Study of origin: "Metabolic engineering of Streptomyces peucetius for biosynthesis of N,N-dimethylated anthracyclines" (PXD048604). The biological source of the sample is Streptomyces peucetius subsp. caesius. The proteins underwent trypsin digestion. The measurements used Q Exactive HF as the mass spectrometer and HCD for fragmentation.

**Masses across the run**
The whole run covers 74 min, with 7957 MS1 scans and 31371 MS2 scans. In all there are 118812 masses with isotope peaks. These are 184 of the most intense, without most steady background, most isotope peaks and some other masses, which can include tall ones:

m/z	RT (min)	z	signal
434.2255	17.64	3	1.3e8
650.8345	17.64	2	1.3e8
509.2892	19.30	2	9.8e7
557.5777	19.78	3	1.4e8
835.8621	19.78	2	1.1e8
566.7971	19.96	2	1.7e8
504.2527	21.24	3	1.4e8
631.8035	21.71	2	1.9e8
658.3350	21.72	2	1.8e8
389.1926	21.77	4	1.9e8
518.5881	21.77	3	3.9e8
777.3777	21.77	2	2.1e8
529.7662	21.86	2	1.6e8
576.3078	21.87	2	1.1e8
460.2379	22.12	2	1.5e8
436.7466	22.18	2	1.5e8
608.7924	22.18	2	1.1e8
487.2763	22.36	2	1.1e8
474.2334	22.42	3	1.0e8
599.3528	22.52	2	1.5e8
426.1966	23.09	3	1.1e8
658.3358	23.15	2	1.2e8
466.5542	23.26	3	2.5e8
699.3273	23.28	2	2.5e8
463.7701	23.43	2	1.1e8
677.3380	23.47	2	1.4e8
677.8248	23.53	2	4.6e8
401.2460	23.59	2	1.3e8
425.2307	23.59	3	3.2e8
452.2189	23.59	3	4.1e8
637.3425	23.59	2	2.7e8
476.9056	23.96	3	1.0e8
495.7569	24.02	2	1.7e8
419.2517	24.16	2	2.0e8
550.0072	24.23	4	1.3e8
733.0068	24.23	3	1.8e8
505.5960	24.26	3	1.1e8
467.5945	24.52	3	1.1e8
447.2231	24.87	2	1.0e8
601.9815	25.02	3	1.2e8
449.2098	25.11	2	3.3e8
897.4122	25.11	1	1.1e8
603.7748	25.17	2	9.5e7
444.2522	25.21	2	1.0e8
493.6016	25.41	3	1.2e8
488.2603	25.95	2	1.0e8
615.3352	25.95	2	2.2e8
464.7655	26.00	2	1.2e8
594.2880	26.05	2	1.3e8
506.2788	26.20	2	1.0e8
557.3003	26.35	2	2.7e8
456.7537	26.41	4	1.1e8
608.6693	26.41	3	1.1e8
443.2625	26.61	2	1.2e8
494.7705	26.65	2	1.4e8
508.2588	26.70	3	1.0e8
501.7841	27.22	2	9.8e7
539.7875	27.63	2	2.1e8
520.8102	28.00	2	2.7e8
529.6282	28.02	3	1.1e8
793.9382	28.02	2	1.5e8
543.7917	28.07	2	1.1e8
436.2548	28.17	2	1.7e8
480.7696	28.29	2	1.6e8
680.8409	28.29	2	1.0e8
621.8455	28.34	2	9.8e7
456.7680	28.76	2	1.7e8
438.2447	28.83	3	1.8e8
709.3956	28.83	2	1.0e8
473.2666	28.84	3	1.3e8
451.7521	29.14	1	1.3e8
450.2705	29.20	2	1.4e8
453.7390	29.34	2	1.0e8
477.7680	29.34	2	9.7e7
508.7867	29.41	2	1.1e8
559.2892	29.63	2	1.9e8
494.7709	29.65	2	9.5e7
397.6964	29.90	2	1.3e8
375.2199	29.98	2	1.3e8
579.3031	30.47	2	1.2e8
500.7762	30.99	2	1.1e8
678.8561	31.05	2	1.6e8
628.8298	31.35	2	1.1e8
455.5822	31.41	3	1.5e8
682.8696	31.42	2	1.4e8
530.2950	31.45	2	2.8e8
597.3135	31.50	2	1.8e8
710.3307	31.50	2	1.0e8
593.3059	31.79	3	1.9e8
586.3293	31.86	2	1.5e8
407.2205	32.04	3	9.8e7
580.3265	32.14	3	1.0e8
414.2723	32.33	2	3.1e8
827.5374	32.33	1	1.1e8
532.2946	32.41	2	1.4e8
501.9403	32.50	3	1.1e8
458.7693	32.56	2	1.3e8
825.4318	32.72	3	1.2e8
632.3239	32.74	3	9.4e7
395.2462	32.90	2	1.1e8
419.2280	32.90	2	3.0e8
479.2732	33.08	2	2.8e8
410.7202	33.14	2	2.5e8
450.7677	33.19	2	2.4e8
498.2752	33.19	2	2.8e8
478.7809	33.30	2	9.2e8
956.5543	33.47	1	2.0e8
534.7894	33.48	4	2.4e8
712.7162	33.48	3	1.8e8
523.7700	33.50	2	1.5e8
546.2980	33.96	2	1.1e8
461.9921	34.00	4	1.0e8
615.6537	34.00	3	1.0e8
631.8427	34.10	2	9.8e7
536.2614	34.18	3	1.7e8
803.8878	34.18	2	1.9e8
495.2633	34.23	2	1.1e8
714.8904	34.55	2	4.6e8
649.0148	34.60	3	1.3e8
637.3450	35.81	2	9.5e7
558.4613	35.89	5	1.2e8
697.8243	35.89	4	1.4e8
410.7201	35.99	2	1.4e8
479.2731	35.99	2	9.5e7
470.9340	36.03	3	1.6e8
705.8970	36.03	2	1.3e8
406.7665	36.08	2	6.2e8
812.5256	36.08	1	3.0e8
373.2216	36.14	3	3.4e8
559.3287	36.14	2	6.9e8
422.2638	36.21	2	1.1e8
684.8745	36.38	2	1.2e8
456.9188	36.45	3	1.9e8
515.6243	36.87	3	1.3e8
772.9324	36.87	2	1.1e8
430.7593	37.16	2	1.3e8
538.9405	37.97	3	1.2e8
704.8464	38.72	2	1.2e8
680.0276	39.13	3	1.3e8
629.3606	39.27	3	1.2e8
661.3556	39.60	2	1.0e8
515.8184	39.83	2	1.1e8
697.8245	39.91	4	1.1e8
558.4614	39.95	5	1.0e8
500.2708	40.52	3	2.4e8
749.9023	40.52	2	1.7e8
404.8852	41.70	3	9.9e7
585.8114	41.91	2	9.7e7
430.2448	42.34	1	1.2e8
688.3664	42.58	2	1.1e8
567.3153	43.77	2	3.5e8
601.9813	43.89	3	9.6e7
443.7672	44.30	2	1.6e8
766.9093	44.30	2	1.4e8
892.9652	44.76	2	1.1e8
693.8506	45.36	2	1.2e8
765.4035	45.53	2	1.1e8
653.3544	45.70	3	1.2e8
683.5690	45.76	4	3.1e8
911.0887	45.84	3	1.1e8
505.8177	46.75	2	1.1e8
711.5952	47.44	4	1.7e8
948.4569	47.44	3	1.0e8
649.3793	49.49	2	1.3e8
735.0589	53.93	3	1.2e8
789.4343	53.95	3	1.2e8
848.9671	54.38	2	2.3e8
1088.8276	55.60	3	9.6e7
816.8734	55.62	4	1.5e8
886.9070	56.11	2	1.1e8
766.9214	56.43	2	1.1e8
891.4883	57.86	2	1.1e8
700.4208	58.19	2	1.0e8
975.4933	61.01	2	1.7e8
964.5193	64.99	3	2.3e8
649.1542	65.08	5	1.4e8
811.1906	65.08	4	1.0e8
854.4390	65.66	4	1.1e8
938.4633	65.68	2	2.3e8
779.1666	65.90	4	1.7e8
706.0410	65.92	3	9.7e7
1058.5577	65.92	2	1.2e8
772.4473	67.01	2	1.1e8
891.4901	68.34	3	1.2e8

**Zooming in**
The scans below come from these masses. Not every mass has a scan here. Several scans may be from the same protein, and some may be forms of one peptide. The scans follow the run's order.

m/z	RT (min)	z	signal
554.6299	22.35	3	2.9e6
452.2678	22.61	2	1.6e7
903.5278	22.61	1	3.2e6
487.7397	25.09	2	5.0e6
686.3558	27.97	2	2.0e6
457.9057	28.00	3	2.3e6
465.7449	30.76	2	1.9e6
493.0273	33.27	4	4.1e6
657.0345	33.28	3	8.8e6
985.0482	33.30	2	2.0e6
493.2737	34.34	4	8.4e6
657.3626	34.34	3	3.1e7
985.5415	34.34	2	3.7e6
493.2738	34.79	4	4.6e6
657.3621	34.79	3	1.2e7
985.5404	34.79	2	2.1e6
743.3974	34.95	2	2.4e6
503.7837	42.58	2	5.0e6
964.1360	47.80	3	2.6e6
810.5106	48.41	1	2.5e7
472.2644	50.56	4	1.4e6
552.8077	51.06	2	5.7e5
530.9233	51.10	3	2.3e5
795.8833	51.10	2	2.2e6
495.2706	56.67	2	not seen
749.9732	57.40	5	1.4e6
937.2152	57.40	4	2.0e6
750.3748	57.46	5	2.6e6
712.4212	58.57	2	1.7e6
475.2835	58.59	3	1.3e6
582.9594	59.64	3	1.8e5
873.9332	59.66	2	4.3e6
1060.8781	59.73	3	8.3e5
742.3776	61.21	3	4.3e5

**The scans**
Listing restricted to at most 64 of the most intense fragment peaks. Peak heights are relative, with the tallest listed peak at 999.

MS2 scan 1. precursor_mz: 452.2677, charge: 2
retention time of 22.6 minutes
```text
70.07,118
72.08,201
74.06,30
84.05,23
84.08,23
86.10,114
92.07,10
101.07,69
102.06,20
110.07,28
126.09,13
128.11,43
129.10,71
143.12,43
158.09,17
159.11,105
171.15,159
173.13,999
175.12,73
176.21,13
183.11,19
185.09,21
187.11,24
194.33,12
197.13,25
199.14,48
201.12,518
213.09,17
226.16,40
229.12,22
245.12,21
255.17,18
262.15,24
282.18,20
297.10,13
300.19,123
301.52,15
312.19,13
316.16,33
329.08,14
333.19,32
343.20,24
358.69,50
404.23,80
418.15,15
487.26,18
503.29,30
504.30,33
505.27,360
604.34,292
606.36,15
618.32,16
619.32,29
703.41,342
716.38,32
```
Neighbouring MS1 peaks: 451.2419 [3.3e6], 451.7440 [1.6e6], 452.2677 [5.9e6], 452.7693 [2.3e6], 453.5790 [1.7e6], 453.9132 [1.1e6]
Peptide matches:
  TVVVTAASR [0.99]
Ions assigned:
72.08 → V immonium
74.06 → a1
158.09 → y1-17
171.15 → internal VV-28
173.13 → a2
175.12 → y1
183.11 → b2-18
199.14 → internal VV
201.12 → b2
245.12 → y2-17
262.15 → y2
282.18 → b3-18
300.19 → b3
316.16 → y3-17
333.19 → y3
343.20 → y7-18(2+)
404.23 → y4
487.26 → y5-18
505.27 → y5
604.34 → y6
703.41 → y7

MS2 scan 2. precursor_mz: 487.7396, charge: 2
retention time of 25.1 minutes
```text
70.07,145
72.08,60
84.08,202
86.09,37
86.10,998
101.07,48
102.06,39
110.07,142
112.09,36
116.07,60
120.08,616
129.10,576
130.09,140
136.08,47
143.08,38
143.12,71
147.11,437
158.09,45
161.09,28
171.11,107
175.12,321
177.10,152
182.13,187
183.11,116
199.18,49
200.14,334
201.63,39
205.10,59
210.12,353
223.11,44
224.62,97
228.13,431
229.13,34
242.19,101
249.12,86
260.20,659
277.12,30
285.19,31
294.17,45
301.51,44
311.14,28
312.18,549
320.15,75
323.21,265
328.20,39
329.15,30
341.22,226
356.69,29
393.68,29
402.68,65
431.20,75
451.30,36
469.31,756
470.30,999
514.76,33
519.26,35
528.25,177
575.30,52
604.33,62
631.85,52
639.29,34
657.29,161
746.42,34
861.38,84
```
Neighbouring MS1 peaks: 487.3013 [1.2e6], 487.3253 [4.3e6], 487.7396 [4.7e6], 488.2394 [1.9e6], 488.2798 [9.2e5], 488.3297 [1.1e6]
Peptide matches:
  LGFETDHR [0.99]
Source protein: Folate-binding protein (OGH68_16840, A0ABY6I7N1)
Ions assigned:
86.10 → L/I immonium
102.06 → E immonium
110.07 → H immonium
112.09 → R-17 immonium
120.08 → F immonium
143.12 → a2
158.09 → y1-17
171.11 → b2
175.12 → y1
294.17 → y2-18
312.18 → y2
320.15 → y5-18(2+)
329.15 → y5(2+)
393.68 → y6-18(2+)
402.68 → y6(2+)
431.20 → y7(2+)
528.25 → y4
639.29 → y5-18
657.29 → y5
861.38 → y7

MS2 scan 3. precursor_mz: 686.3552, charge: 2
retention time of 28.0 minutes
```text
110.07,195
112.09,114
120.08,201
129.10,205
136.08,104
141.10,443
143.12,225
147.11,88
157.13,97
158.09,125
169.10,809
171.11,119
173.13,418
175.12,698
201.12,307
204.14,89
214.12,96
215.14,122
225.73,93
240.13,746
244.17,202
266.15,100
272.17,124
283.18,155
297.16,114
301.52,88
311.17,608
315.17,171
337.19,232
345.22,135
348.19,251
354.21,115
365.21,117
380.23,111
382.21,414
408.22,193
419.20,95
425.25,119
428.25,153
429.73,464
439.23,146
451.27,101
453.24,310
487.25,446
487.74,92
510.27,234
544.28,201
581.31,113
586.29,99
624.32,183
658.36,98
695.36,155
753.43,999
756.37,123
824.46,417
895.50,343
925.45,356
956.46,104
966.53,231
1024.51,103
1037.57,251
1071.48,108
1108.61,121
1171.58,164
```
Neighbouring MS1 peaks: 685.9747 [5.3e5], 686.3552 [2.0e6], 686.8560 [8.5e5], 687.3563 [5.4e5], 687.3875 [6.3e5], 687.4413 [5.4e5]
Peptide matches:
  TVFVTEAHGPASR [0.99]
Source protein: Transcription-repair-coupling factor (mfd, A0ABY6I6C4)
Ions assigned:
110.07 → H immonium
112.09 → R-17 immonium
120.08 → F immonium
158.09 → y1-17
173.13 → a2
175.12 → y1
201.12 → b2
348.19 → b3
586.29 → y11(2+)
624.32 → y6
695.36 → y7
925.45 → y9
1024.51 → y10
1171.58 → y11

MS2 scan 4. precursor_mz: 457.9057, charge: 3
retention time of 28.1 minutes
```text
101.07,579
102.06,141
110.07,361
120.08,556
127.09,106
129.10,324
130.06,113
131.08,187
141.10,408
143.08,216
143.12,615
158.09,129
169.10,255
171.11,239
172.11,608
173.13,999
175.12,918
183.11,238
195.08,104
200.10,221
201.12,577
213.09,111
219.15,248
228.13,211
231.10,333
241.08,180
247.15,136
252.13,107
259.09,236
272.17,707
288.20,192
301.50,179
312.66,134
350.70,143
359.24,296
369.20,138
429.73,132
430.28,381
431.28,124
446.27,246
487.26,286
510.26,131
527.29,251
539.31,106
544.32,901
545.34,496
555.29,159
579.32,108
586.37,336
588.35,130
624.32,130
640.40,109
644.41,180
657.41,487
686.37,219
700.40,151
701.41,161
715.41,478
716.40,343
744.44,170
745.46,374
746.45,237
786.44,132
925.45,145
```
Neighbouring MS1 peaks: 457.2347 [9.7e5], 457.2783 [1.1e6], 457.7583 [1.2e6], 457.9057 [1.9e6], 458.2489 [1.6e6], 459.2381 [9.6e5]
Same neutral mass as scan 3, in a different charge state and at about the same time. Shared peaks include scan 3's b2, y1, y6 and y9.
Peptide matches:
  TVFVTEAHGPASR [0.90]
Source protein: Transcription-repair-coupling factor (mfd, A0ABY6I6C4)
Ions assigned:
102.06 → E immonium
110.07 → H immonium
120.08 → F immonium
158.09 → y1-17
173.13 → a2
175.12 → y1
183.11 → b2-18
201.12 → b2
312.66 → y6(2+)
487.26 → y5
624.32 → y6
925.45 → y9

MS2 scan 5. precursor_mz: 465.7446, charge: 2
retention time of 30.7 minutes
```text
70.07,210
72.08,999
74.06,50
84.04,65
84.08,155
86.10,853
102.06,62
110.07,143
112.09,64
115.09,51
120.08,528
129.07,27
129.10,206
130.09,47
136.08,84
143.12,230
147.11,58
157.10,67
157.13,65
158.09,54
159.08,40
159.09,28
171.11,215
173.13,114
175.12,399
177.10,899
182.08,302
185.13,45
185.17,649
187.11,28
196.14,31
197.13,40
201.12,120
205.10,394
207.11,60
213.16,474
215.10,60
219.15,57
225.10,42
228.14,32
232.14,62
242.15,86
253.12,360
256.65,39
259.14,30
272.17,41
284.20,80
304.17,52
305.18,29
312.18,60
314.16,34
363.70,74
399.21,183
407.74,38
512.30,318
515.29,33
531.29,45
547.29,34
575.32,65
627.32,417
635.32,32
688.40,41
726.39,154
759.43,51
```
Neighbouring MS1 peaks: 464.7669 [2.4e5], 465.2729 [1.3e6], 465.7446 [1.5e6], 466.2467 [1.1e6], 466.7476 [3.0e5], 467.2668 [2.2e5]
Peptide matches:
  GFVDLSHR [0.99]
Source protein: Folate-binding protein (OGH68_16840, A0ABY6I7N1)
Ions assigned:
72.08 → V immonium
86.10 → L/I immonium
110.07 → H immonium
112.09 → R-17 immonium
120.08 → F immonium
158.09 → y1-17
173.13 → internal LS-28
175.12 → y1
177.10 → a2
187.11 → internal VD-28
201.12 → internal LS
205.10 → b2
215.10 → internal VD
256.65 → y4(2+)
304.17 → b3
312.18 → y2
314.16 → y5(2+)
363.70 → y6(2+)
399.21 → y3
512.30 → y4
627.32 → y5
726.39 → y6

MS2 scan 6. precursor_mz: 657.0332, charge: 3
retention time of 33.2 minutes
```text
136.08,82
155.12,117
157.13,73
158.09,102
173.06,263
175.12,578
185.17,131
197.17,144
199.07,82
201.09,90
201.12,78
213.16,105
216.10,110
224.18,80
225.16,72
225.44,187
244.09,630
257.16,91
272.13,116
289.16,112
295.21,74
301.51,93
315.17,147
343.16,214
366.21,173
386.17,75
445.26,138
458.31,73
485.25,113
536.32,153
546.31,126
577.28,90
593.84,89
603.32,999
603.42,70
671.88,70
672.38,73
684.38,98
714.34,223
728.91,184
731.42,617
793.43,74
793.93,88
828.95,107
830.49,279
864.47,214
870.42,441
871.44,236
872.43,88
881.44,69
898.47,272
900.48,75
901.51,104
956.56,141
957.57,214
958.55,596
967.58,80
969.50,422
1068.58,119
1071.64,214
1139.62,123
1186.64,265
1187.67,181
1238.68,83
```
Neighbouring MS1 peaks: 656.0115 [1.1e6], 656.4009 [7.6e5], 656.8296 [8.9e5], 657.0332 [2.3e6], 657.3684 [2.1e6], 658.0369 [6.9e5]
Peptide matches:
  KLAAENGVDLGAVKGTGVGGR [0.99]
Ions assigned:
158.09 → y1-17
175.12 → y1
201.09 → internal AE
216.10 → internal GTG
224.18 → b2-18
225.16 → b2-17
272.13 → internal AAE
289.16 → y3
295.21 → b3-18
315.17 → internal GTGV
366.21 → y8(2+)
445.26 → y5
536.32 → y12(2+)
546.31 → y6
593.84 → y13(2+)
603.32 → y7
671.88 → y15(2+)
672.38 → y15(2+) M+1
684.38 → b7
728.91 → y16(2+)
731.42 → y8
793.43 → y17(2+)
793.93 → y17(2+) M+1
828.95 → y18(2+)
830.49 → y9
864.47 → y19(2+)
881.44 → b9-17
898.47 → b9
901.51 → y10
958.55 → y11
1068.58 → b11
1071.64 → y12
1139.62 → b12
1186.64 → y13
1238.68 → b13
Likely interfering peptide: DGAVVGVHMVGDR (2+), giving b2 173.06, b3 244.09, b4 343.16, y5 577.28, y6 714.34, y9 969.50

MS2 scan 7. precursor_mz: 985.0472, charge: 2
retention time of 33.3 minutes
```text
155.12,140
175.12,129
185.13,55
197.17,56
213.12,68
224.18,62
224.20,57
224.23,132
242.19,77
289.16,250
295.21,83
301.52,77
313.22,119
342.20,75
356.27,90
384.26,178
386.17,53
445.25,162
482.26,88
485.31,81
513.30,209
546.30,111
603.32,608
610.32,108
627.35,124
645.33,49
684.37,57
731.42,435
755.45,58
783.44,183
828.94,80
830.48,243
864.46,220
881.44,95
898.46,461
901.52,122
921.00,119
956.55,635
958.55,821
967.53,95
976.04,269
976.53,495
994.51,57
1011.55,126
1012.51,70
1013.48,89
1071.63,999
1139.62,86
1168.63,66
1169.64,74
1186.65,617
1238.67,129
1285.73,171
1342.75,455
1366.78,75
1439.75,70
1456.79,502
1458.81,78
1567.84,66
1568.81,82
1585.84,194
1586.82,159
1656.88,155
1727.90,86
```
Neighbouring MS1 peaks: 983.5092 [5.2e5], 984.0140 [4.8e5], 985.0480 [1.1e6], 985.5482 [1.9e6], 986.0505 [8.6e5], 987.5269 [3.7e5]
The same neutral mass as scan 6, in a different charge state and at about the same time. The peaks in common include scan 6's y8, y9, y10, y11, y12, y13, y18(2+) and y19(2+).
Peptide matches:
  KLAAENGVDLGAVKGTGVGGR [0.99]
Ions assigned:
175.12 → y1
185.13 → internal LA
224.18 → b2-18
242.19 → b2
289.16 → y3
295.21 → b3-18
313.22 → b3
356.27 → a4
384.26 → b4
386.17 → internal AAEN
445.25 → y5
485.31 → a5
513.30 → b5
546.30 → y6
603.32 → y7
610.32 → b6-17
627.35 → b6
684.37 → b7
731.42 → y8
755.45 → a8
783.44 → b8
828.94 → y18(2+)
830.48 → y9
864.46 → y19(2+)
881.44 → b9-17
898.46 → b9
901.52 → y10
921.00 → y20(2+)
958.55 → y11
976.04 → precursor-18(2+)
976.53 → precursor-17(2+)
1011.55 → b10
1071.63 → y12
1139.62 → b12
1168.63 → y13-18
1169.64 → y13-17
1186.65 → y13
1238.67 → b13
1285.73 → y14
1342.75 → y15
1366.78 → b14
1439.75 → y16-17
1456.79 → y16
1567.84 → y17-18
1568.81 → y17-17
1585.84 → y17
1656.88 → y18
1727.90 → y19

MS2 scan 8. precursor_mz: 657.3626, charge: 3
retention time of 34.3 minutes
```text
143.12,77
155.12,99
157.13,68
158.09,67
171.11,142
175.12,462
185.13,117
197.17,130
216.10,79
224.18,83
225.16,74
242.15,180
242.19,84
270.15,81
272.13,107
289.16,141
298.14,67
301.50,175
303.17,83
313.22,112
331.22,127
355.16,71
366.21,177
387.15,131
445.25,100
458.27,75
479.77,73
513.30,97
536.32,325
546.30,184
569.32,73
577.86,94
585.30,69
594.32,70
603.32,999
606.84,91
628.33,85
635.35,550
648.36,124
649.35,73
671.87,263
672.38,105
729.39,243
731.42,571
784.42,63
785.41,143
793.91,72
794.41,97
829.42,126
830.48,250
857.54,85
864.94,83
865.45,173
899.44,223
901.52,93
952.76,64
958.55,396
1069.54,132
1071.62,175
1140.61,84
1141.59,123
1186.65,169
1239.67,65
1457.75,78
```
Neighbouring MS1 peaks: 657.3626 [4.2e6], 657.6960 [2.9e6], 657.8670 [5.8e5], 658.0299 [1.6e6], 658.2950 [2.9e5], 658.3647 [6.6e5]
Compared with scan 7, this peptide measures about 0.99 Da heavier. Recurring here: scan 7's y6, y7, y8, y9, y10, y11, y12 and y13. Shifted by that mass: scan 7's b6 to 628.33, b8 to 784.42, b9 to 899.44, b13 to 1239.67, y16 to 1457.75.
Peptide matches:
  KLAAEN(deam)GVDLGAVKGTGVGGR [0.99]
Ions assigned:
143.12 → internal LG-28
157.13 → internal LA-28
158.09 → y1-17
171.11 → internal LG
175.12 → y1
185.13 → internal LA
216.10 → internal GTG
224.18 → b2-18
225.16 → b2-17
242.15 → internal LGA
242.19 → b2
272.13 → internal AAE
289.16 → y3
313.22 → b3
366.21 → y8(2+)
387.15 → internal AAEN(deam)
445.25 → y5
479.77 → y11(2+)
513.30 → b5
536.32 → y12(2+)
546.30 → y6
585.30 → y7-18
603.32 → y7
628.33 → b6
671.87 → y15(2+)
729.39 → y16(2+)
731.42 → y8
784.42 → b8
793.91 → y17(2+)
794.41 → y17(2+) M+1
829.42 → y18(2+)
830.48 → y9
864.94 → y19(2+)
899.44 → b9
901.52 → y10
958.55 → y11
1069.54 → b11
1071.62 → y12
1186.65 → y13
1239.67 → b13
1457.75 → y16

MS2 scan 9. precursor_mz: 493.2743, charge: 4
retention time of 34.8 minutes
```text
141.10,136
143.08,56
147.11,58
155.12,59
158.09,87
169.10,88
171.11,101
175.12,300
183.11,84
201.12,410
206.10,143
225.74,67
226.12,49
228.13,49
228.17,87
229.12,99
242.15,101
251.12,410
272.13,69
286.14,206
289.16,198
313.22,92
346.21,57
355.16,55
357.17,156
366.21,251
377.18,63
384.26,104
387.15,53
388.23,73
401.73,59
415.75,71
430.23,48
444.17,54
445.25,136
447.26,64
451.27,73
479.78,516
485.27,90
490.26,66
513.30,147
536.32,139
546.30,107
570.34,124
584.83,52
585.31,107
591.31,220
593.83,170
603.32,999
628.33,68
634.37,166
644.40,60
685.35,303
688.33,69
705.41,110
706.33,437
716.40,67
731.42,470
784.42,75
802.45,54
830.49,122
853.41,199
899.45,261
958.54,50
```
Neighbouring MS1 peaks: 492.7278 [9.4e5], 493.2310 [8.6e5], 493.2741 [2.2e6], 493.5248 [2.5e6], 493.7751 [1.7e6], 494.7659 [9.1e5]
Same neutral mass as scan 8, at another charge and at about the same time. Recurring here: scan 8's y6, y7, y8, y8(2+), y9, y11, y11(2+) and y12(2+).
Peptide matches:
  KLAAEN(deam)GVDLGAVKGTGVGGR [0.98]
Ions assigned:
143.08 → internal AA
158.09 → y1-17
171.11 → internal LG
175.12 → y1
201.12 → internal DL-28
228.13 → internal GAV
228.17 → internal VK
229.12 → internal DL
242.15 → internal LGA
286.14 → internal DLG
289.16 → y3
313.22 → b3
366.21 → y8(2+)
384.26 → b4
387.15 → internal AAEN(deam)
388.23 → y4
415.75 → y9(2+)
445.25 → y5
451.27 → y10(2+)
479.78 → y11(2+)
513.30 → b5
536.32 → y12(2+)
546.30 → y6
584.83 → y13-18(2+)
585.31 → y7-18
593.83 → y13(2+)
603.32 → y7
628.33 → b6
685.35 → b7
731.42 → y8
784.42 → b8
830.49 → y9
899.45 → b9
958.54 → y11

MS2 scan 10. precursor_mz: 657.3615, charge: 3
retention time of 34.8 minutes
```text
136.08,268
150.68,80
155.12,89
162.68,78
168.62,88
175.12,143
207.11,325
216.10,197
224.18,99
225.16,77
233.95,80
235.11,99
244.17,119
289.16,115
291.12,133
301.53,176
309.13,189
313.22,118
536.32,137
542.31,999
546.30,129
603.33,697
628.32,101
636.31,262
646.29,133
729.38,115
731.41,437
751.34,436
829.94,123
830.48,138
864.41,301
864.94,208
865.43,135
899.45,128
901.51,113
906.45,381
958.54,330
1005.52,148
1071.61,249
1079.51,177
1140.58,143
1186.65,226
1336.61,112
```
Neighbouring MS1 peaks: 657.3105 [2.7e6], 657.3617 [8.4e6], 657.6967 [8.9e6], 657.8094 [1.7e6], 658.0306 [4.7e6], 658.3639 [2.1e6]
The same precursor as scan 8. Recurring here: that scan's y9, y10, y11, y12, y12(2+), y13, y16(2+) and y19(2+).
Peptide matches:
  KLAAEN(deam)GVDLGAVKGTGVGGR [0.98]
Ions assigned:
175.12 → y1
216.10 → internal GTG
224.18 → b2-18
225.16 → b2-17
289.16 → y3
313.22 → b3
536.32 → y12(2+)
546.30 → y6
603.33 → y7
628.32 → b6
729.38 → y16(2+)
731.41 → y8
830.48 → y9
864.94 → y19(2+)
899.45 → b9
901.51 → y10
958.54 → y11
1071.61 → y12
1140.58 → b12
1186.65 → y13

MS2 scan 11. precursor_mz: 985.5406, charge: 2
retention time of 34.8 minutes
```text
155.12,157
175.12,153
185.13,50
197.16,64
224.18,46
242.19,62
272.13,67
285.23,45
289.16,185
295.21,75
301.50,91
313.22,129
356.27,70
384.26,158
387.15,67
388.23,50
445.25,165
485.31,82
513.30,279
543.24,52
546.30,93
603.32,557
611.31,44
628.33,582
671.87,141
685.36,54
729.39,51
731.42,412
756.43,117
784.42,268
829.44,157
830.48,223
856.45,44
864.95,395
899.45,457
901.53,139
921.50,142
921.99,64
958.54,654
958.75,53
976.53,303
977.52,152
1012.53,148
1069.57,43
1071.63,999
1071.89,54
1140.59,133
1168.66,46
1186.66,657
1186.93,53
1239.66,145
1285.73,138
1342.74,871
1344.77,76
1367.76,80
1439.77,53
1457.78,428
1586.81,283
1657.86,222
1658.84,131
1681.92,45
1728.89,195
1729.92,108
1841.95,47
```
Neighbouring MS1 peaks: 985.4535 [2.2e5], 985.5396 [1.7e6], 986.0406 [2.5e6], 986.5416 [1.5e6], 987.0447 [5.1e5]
The same neutral mass as scan 8, in a different charge state. The peaks in common include scan 8's y11, y12, y13, y15(2+), y16, y16(2+), y18(2+) and y19(2+).
Peptide matches:
  KLAAEN(deam)GVDLGAVKGTGVGGR [0.99]
Ions assigned:
175.12 → y1
185.13 → internal LA
224.18 → b2-18
242.19 → b2
272.13 → internal AAE
285.23 → a3
289.16 → y3
295.21 → b3-18
313.22 → b3
356.27 → a4
384.26 → b4
387.15 → internal AAEN(deam)
388.23 → y4
445.25 → y5
485.31 → a5
513.30 → b5
546.30 → y6
603.32 → y7
611.31 → b6-17
628.33 → b6
671.87 → y15(2+)
685.36 → b7
729.39 → y16(2+)
731.42 → y8
756.43 → a8
784.42 → b8
829.44 → y18(2+)
830.48 → y9
864.95 → y19(2+)
899.45 → b9
901.53 → y10
921.50 → y20(2+)
958.54 → y11
976.53 → precursor-18(2+)
1012.53 → b10
1071.63 → y12
1140.59 → b12
1168.66 → y13-18
1186.66 → y13
1239.66 → b13
1285.73 → y14
1342.74 → y15
1367.76 → b14
1439.77 → y16-18
1457.78 → y16
1586.81 → y17
1657.86 → y18
1681.92 → b18
1728.89 → y19
1841.95 → y20

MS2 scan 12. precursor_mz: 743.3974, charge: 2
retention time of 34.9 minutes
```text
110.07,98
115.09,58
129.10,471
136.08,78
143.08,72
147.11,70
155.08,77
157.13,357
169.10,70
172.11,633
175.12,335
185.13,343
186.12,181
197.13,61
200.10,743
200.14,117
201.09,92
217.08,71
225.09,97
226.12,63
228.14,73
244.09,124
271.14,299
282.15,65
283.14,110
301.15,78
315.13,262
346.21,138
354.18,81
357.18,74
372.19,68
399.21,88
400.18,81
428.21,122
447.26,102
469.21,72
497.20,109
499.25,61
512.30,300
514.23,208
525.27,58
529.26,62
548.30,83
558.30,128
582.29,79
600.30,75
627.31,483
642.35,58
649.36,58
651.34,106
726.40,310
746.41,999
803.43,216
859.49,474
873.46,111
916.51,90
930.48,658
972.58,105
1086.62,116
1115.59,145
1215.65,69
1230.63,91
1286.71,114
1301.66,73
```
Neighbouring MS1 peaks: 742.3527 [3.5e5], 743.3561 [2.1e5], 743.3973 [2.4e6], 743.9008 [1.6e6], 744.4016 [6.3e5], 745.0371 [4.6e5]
Against scan 5, the neutral mass is about 555.31 Da heavier. Recurring here: that scan's y1, y3, y4, y5 and y6.
Peptide matches:
  ALADGKGFVDLSHR [0.99]
Source protein: Folate-binding protein (OGH68_16840, A0ABY6I7N1)
Ions assigned:
110.07 → H immonium
157.13 → a2
175.12 → y1
185.13 → b2
244.09 → internal ADG
301.15 → internal DGK
357.18 → internal LADG
372.19 → b8-17(2+)
399.21 → y3
428.21 → b5
512.30 → y4
558.30 → y10(2+)
627.31 → y5
651.34 → y12(2+)
726.40 → y6
873.46 → y7
930.48 → y8
1115.59 → y10
1230.63 → y11
1301.66 → y12

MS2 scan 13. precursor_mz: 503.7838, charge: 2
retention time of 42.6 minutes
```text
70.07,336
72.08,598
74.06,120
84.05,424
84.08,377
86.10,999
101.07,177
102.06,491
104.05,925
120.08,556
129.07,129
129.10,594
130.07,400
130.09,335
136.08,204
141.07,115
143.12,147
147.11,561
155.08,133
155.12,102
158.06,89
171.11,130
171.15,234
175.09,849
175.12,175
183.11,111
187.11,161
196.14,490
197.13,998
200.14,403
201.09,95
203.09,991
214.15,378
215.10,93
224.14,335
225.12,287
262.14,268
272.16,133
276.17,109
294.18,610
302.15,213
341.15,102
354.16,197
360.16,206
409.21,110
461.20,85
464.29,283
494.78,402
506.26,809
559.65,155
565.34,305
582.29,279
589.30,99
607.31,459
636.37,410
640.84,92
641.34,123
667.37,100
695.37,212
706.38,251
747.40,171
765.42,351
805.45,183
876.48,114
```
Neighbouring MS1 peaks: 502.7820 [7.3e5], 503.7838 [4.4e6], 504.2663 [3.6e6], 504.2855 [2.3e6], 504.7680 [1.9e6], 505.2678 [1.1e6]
Peptide matches:
  QLEATGLFK [0.99]
Ions assigned:
74.06 → T immonium
84.05 → E-18 immonium
84.08 → K-17 immonium
86.10 → L/I immonium
101.07 → a1
102.06 → E immonium
120.08 → F immonium
129.10 → y1-18
130.09 → y1-17
147.11 → y1
214.15 → a2
224.14 → b2-18
225.12 → b2-17
272.16 → internal TGL
276.17 → y2-18
294.18 → y2
354.16 → b3-17
464.29 → y4
494.78 → precursor-18(2+)
565.34 → y5
582.29 → b6-18
636.37 → y6
695.37 → b7-18
747.40 → y7-18
765.42 → y7
Likely interfering peptide: MAVVTPFDK (2+), giving b2 203.09, y2 262.14, b3 302.15, y3 409.21, y4 506.26, y5 607.31, y6 706.38, y7 805.45, y8 876.48

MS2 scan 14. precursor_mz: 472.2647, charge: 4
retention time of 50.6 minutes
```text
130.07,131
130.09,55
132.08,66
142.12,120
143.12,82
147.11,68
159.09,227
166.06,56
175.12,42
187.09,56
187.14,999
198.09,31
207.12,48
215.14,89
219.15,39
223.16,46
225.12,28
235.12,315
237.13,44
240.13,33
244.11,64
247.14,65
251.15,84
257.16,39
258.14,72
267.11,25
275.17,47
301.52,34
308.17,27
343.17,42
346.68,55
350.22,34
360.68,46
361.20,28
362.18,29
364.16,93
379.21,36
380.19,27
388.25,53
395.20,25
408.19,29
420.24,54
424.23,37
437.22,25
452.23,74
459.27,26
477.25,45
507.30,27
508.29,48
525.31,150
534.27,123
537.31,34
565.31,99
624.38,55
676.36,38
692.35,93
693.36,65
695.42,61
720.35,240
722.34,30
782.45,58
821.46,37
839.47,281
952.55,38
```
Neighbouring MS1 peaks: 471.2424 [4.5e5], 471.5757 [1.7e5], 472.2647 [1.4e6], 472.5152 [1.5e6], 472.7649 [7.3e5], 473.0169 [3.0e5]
Peptide matches:
  TIPHELGWIGSAVHLQK [0.99]
Source protein: Folate-binding protein (OGH68_16840, A0ABY6I7N1)
Ions assigned:
130.09 → y1-17
147.11 → y1
159.09 → W immonium
187.14 → a2
207.12 → internal PH-28
215.14 → b2
223.16 → internal HL-28
235.12 → internal PH
237.13 → internal VH
244.11 → internal GW
251.15 → internal HL
257.16 → y2-18
258.14 → y2-17
267.11 → internal HE
275.17 → y2
308.17 → internal AVH
350.22 → internal VHL
362.18 → internal HEL-18
364.16 → internal PHE
379.21 → internal HLQ
380.19 → internal HEL
388.25 → y3
395.20 → internal SAVH
420.24 → y8(2+)
437.22 → internal HELG
477.25 → internal IPHE
508.29 → y4-17
525.31 → y4
534.27 → internal PHELG
624.38 → y5
695.42 → y6
720.35 → internal PHELGW
782.45 → y7
821.46 → y8-18
839.47 → y8
952.55 → y9

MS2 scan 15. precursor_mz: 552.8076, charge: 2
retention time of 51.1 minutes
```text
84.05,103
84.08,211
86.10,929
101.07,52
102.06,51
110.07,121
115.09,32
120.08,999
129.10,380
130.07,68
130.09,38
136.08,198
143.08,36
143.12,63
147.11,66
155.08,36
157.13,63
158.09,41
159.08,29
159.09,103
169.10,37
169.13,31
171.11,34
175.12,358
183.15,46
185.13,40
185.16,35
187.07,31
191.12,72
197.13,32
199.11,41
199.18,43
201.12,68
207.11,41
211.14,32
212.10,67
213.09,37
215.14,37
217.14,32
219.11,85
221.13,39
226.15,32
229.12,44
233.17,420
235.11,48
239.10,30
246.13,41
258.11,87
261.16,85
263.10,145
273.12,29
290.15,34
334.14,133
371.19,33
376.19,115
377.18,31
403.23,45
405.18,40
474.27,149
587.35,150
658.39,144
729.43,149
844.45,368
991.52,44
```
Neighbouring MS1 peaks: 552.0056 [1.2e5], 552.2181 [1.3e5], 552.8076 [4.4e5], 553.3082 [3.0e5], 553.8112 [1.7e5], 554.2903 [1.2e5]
Peptide matches:
  LFDAALALDR [0.99]
Ions assigned:
86.10 → L/I immonium
115.09 → internal AA-28
120.08 → F immonium
143.08 → internal AA
157.13 → internal AL-28
158.09 → y1-17
159.08 → internal DA-28
175.12 → y1
185.13 → internal AL
187.07 → internal DA
201.12 → internal LD-28
229.12 → internal LD
233.17 → a2
235.11 → internal FD-28
258.11 → internal DAA
261.16 → b2
263.10 → internal FD
273.12 → y2-17
290.15 → y2
334.14 → internal FDA
371.19 → internal DAAL
376.19 → b3
403.23 → y3
405.18 → internal FDAA
474.27 → y4
587.35 → y5
658.39 → y6
729.43 → y7
844.45 → y8
991.52 → y9

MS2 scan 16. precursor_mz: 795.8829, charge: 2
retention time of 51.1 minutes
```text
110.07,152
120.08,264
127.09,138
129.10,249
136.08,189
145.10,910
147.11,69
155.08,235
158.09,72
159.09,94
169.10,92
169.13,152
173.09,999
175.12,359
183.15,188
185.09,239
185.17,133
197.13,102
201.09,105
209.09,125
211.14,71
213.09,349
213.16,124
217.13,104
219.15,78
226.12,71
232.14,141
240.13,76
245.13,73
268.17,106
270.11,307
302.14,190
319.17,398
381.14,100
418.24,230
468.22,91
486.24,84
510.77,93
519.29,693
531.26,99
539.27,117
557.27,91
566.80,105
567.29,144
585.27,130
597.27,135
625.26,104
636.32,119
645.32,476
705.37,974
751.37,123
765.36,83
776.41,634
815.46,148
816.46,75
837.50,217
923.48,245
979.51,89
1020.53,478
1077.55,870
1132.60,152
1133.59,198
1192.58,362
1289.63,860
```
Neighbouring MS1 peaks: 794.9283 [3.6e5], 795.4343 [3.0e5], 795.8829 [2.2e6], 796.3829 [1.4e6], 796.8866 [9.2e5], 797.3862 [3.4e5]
Peptide matches:
  TAEPDGPFAWTVSGR [0.99]
Ions assigned:
120.08 → F immonium
145.10 → a2
155.08 → b2-18
158.09 → y1-17
159.09 → W immonium
173.09 → b2
175.12 → y1
185.09 → internal PD-28
201.09 → internal AE
213.09 → internal PD
217.13 → internal PF-28
232.14 → y2
245.13 → internal PF
270.11 → internal PDG
302.14 → b3
319.17 → y3
418.24 → y4
510.77 → y9(2+)
519.29 → y5
585.27 → internal PDGPFA
636.32 → y12-18(2+)
645.32 → y12(2+)
705.37 → y6
776.41 → y7
923.48 → y8
1020.53 → y9
1077.55 → y10
1192.58 → y11
1289.63 → y12

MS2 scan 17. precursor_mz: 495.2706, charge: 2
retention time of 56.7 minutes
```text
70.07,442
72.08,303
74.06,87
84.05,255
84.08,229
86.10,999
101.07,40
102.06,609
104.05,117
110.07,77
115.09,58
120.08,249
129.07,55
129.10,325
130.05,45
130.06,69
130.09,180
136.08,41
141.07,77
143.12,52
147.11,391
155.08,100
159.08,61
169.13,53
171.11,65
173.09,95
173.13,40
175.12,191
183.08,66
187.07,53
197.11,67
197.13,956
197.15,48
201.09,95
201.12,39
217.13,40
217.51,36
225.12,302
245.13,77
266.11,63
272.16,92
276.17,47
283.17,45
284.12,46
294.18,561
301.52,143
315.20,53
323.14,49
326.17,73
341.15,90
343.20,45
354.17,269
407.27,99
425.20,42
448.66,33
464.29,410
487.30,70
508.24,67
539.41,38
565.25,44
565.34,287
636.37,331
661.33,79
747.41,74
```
Against scan 13, the neutral mass is about 17.03 Da lighter. The peaks in common include that scan's y1, y2, y4, y5 and y6.
Peptide matches:
  (pyro)-QLEATGLFK [0.99]
Ions assigned:
74.06 → T immonium
84.05 → a1
84.08 → K-17 immonium
86.10 → L/I immonium
101.07 → Q immonium
102.06 → E immonium
120.08 → F immonium
129.10 → y1-18
130.09 → y1-17
141.07 → internal TG-18
143.12 → internal GL-28
147.11 → y1
155.08 → internal AT-18
159.08 → internal TG
171.11 → internal GL
173.09 → internal AT
183.08 → internal EA-18
197.13 → a2
201.09 → internal EA
225.12 → b2
272.16 → internal TGL
276.17 → y2-18
283.17 → y5(2+)
294.18 → y2
326.17 → a3
343.20 → internal ATGL
354.17 → b3
407.27 → y3
425.20 → b4
464.29 → y4
508.24 → b5-18
565.34 → y5
636.37 → y6
747.41 → y7-18

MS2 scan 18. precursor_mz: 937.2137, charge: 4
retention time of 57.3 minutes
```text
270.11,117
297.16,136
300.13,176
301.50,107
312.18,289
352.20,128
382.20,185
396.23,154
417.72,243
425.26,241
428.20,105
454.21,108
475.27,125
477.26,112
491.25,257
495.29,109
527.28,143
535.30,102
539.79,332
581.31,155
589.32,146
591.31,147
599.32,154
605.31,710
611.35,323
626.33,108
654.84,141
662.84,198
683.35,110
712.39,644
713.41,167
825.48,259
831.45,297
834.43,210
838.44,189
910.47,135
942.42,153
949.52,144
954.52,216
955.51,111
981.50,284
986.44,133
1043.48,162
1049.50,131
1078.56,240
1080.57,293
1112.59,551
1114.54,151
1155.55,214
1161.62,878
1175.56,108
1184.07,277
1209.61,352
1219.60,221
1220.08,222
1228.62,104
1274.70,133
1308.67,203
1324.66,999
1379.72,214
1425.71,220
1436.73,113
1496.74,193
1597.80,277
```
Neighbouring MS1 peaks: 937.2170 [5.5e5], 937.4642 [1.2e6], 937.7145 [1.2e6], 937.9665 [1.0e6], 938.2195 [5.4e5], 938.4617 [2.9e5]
Peptide matches:
  MPAGAVVHAFVEVAGPDDEQKTATPDGTEITWLHR [0.99]
Ions assigned:
270.11 → internal GPD
297.16 → internal PAGA
300.13 → b3
312.18 → y2
382.20 → b8(2+)
396.23 → internal PAGAV
417.72 → b9(2+)
425.26 → y3
428.20 → b5
491.25 → b10(2+)
495.29 → internal PAGAVV
605.31 → b12(2+)
611.35 → y4
626.33 → b7
654.84 → b13(2+)
662.84 → y11(2+)
712.39 → y5
825.48 → y6
834.43 → b9
954.52 → y7
981.50 → b10
1049.50 → y18(2+)
1080.57 → b11
1112.59 → y9
1155.55 → y20(2+)
1175.56 → y21-17(2+)
1184.07 → y21(2+)
1209.61 → b12
1219.60 → y22(2+)
1308.67 → b13
1324.66 → y11
1379.72 → b14
1425.71 → y12
1436.73 → b15
1496.74 → y13
1597.80 → y14

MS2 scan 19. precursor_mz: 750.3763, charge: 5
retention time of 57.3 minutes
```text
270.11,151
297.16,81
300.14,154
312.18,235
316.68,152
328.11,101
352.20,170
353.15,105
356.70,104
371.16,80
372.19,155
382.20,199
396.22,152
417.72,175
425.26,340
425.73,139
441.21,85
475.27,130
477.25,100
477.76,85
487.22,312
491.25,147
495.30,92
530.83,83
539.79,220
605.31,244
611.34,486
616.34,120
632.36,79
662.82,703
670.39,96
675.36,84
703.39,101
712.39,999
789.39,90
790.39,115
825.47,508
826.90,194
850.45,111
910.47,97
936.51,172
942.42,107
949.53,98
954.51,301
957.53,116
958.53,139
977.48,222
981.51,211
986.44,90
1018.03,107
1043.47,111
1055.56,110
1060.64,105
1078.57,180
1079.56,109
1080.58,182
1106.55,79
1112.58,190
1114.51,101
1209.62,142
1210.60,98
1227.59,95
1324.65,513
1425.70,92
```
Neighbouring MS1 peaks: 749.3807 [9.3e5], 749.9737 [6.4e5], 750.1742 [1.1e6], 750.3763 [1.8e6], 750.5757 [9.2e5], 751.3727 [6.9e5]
Peptide matches:
  MPAGAVVHAFVEVAGPDDEQKTATPDGTEITWLHR as its M+2 isotope [0.98]
Ions assigned:
270.11 → internal GPD
297.16 → internal PAGA
300.14 → b3
312.18 → y2
328.11 → internal PDD
356.70 → y5(2+)
371.16 → internal TPDG
382.20 → b8(2+)
396.22 → internal PAGAV
417.72 → b9(2+)
425.26 → y3
477.76 → y7(2+)
491.25 → b10(2+)
495.30 → internal PAGAVV
605.31 → b12(2+)
611.34 → y4
712.39 → y5
790.39 → y14-18(2+)
825.47 → y6
936.51 → y7-18
954.51 → y7
981.51 → b10
1055.56 → y8
1080.58 → b11
1112.58 → y9
1209.62 → b12
1210.60 → y10-17
1227.59 → y10
1324.65 → y11
1425.70 → y12

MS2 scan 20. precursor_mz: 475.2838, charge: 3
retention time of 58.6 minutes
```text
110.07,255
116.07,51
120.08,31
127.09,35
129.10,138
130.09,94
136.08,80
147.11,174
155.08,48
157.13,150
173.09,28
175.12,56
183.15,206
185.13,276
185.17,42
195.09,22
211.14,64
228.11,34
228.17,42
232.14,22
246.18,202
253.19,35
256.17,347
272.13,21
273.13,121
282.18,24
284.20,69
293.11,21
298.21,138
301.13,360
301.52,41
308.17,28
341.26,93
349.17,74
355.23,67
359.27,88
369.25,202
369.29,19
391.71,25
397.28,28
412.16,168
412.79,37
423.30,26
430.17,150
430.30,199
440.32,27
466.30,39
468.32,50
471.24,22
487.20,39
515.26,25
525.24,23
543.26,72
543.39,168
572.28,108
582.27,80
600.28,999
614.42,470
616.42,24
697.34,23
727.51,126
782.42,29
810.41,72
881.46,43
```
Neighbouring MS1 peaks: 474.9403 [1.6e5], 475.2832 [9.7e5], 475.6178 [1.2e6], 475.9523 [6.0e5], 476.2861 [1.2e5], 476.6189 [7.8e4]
Peptide matches:
  HYELGPIALALVK [0.99]
Source protein: Folate-binding protein (OGH68_16840, A0ABY6I7N1)
Ions assigned:
110.07 → H immonium
127.09 → internal GP-28
129.10 → y1-18
130.09 → y1-17
136.08 → Y immonium
147.11 → y1
155.08 → internal GP
157.13 → internal IA-28
183.15 → internal PI-28
185.13 → internal IA
211.14 → internal PI
228.17 → y2-18
246.18 → y2
256.17 → internal ALA
272.13 → b4(2+)
273.13 → a2
282.18 → internal PIA
284.20 → internal ALV
293.11 → internal YE
298.21 → internal IAL
301.13 → b2
341.26 → y3-18
349.17 → b6(2+)
359.27 → y3
369.25 → internal IALA
397.28 → internal LALV
412.16 → b3-18
412.79 → y8(2+)
430.17 → b3
430.30 → y4
466.30 → internal PIALA
515.26 → a4
525.24 → b4-18
543.26 → b4
543.39 → y5
572.28 → a5
582.27 → b5-18
600.28 → b5
614.42 → y6
697.34 → b6
727.51 → y7
782.42 → a7
810.41 → b7
881.46 → b8

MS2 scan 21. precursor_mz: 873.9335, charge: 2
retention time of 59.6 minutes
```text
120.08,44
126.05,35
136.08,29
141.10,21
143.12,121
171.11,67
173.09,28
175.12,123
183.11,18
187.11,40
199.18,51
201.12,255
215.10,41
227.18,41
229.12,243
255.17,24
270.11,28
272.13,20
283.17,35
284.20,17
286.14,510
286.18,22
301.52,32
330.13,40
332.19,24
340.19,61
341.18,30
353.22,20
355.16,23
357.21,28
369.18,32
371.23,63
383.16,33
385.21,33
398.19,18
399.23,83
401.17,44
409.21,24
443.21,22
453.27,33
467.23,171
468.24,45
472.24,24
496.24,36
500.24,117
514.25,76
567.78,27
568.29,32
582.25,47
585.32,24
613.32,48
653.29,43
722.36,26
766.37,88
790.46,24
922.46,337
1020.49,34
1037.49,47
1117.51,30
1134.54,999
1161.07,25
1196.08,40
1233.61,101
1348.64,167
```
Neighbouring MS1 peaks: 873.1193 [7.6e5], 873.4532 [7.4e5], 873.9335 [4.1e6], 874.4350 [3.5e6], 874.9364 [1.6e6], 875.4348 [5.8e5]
Peptide matches:
  DLGIDVPDGVLADYER [0.99]
Ions assigned:
136.08 → Y immonium
143.12 → internal LG-28
171.11 → internal LG
175.12 → y1
187.11 → internal DV-28
201.12 → a2
215.10 → internal DV
229.12 → b2
270.11 → internal PDG
272.13 → internal DGV
284.20 → internal LGI
286.14 → b3
369.18 → internal VPDG
371.23 → a4
385.21 → internal GIDV
399.23 → b4
467.23 → y3
496.24 → b5-18
514.25 → b5
567.78 → y10(2+)
582.25 → y4
585.32 → a6
613.32 → b6
653.29 → y5
722.36 → y13-18(2+)
766.37 → y6
922.46 → y8
1037.49 → y9
1117.51 → y10-17
1134.54 → y10
1233.61 → y11
1348.64 → y12

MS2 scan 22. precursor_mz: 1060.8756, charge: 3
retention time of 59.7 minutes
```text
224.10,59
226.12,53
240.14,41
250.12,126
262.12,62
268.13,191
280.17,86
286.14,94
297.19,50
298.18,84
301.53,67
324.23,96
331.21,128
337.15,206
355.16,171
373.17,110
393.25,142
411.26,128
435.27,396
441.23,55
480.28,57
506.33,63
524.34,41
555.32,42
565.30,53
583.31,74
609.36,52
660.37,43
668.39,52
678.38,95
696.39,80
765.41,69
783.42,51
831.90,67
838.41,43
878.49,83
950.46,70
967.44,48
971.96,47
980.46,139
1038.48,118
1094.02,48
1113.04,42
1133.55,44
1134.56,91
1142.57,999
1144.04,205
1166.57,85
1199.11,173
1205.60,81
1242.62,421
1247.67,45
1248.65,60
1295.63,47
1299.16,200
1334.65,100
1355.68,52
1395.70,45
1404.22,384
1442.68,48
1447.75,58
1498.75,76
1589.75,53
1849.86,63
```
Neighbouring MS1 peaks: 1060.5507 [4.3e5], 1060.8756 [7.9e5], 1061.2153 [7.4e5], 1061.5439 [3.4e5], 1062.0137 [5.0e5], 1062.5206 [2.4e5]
Peptide matches:
  SPTSPLLSLPGAVPAEGRDEGVAAHYGDLFR as its M+1 isotope [0.90]
Source protein: Folate-binding protein (OGH68_16840, A0ABY6I7N1)
Ions assigned:
226.12 → internal PGA
268.13 → b3-18
280.17 → internal SPL-18
286.14 → b3
298.18 → internal SPL
324.23 → internal PLL
355.16 → b4-18
373.17 → b4
411.26 → internal SPLL
435.27 → y3
524.34 → internal PLLSL
555.32 → a6
565.30 → b6-18
583.31 → b6
609.36 → internal PTSPLL
668.39 → a7
678.38 → b7-18
696.39 → b7
765.41 → b8-18
783.42 → b8
831.90 → y15(2+)
878.49 → b9-18
971.96 → y18-17(2+)
980.46 → y18(2+)
1094.02 → y21(2+)
1133.55 → y22-18(2+)
1142.57 → y22(2+)
1199.11 → y23(2+)
1205.60 → y11
1242.62 → y24(2+)
1299.16 → y25(2+)
1334.65 → y12
1355.68 → y26(2+)
1395.70 → y27-17(2+)
1404.22 → y27(2+)
1447.75 → y28(2+)

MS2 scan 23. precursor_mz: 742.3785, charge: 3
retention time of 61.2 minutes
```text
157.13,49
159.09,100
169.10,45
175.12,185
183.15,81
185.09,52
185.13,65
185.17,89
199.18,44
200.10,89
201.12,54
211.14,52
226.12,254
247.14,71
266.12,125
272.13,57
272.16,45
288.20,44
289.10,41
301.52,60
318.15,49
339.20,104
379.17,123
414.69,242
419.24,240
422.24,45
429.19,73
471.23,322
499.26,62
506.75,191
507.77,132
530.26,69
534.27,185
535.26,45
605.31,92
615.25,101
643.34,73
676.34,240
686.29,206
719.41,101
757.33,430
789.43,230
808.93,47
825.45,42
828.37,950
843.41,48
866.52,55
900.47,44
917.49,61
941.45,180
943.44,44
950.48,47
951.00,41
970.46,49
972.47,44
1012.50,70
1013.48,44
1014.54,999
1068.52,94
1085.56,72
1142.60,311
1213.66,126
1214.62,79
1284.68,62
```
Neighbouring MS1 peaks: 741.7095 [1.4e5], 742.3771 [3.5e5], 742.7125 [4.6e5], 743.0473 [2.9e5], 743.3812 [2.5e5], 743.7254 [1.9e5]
Peptide matches:
  (cam)-AHYADAAALAAGAPQLAADMLR [0.70]
  another sequence or form [0.30]
Ions assigned:
157.13 → internal AL-28
169.10 → internal AP
175.12 → y1
185.13 → internal AL
200.10 → internal AAG
226.12 → internal PQ
266.12 → b2
288.20 → y2
339.20 → internal PQL
379.17 → b7(2+)
414.69 → b8(2+)
419.24 → y3
429.19 → b3
471.23 → b9(2+)
499.26 → y9-17(2+)
506.75 → b10(2+)
534.27 → y4
605.31 → y5
615.25 → b5
676.34 → y6
686.29 → b6
757.33 → b7
789.43 → y7
828.37 → b8
917.49 → y8
941.45 → b9
1012.50 → b10
1014.54 → y9
1142.60 → y11
1284.68 → y13

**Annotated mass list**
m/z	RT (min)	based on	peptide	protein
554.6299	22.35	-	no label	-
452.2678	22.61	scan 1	TVVVTAASR	-
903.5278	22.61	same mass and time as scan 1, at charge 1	TVVVTAASR	-
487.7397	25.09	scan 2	LGFETDHR	Folate-binding protein (A0ABY6I7N1)
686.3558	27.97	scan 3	TVFVTEAHGPASR	mfd
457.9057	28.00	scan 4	TVFVTEAHGPASR	mfd
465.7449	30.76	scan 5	GFVDLSHR	Folate-binding protein (A0ABY6I7N1)
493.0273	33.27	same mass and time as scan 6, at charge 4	KLAAENGVDLGAVKGTGVGGR	-
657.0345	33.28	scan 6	KLAAENGVDLGAVKGTGVGGR	-
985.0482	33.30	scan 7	KLAAENGVDLGAVKGTGVGGR	-
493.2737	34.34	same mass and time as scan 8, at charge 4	KLAAEN(deam)GVDLGAVKGTGVGGR	-
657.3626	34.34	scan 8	KLAAEN(deam)GVDLGAVKGTGVGGR	-
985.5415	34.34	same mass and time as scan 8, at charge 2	KLAAEN(deam)GVDLGAVKGTGVGGR	-
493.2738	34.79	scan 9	KLAAEN(deam)GVDLGAVKGTGVGGR	-
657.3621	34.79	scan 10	KLAAEN(deam)GVDLGAVKGTGVGGR	-
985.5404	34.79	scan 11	KLAAEN(deam)GVDLGAVKGTGVGGR	-
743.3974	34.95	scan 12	ALADGKGFVDLSHR	Folate-binding protein (A0ABY6I7N1)
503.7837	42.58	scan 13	QLEATGLFK	-
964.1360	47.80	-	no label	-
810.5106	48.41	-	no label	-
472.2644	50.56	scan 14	TIPHELGWIGSAVHLQK	Folate-binding protein (A0ABY6I7N1)
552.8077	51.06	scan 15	LFDAALALDR	-
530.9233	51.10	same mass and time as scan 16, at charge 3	TAEPDGPFAWTVSGR	-
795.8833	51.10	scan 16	TAEPDGPFAWTVSGR	-
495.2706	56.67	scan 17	(pyro)-QLEATGLFK	-
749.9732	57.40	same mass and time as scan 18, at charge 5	MPAGAVVHAFVEVAGPDDEQKTATPDGTEITWLHR	-
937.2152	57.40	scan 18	MPAGAVVHAFVEVAGPDDEQKTATPDGTEITWLHR	-
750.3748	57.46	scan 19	MPAGAVVHAFVEVAGPDDEQKTATPDGTEITWLHR as its M+2 isotope	-
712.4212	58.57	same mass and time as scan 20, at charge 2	HYELGPIALALVK	Folate-binding protein (A0ABY6I7N1)
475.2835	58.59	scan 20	HYELGPIALALVK	Folate-binding protein (A0ABY6I7N1)
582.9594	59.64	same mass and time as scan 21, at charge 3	DLGIDVPDGVLADYER	-
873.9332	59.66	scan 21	DLGIDVPDGVLADYER	-
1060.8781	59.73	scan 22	SPTSPLLSLPGAVPAEGRDEGVAAHYGDLFR as its M+1 isotope	Folate-binding protein (A0ABY6I7N1)
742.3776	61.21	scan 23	(cam)-AHYADAAALAAGAPQLAADMLR (uncertain)	-

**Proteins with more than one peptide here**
- Scans 2, 5, 12, 14, 20 and 22: 6 peptides of Folate-binding protein (OGH68_16840, A0ABY6I7N1). These scans cover residues 2-32, 36-49, 201-225 and 287-299 of its 323 residues.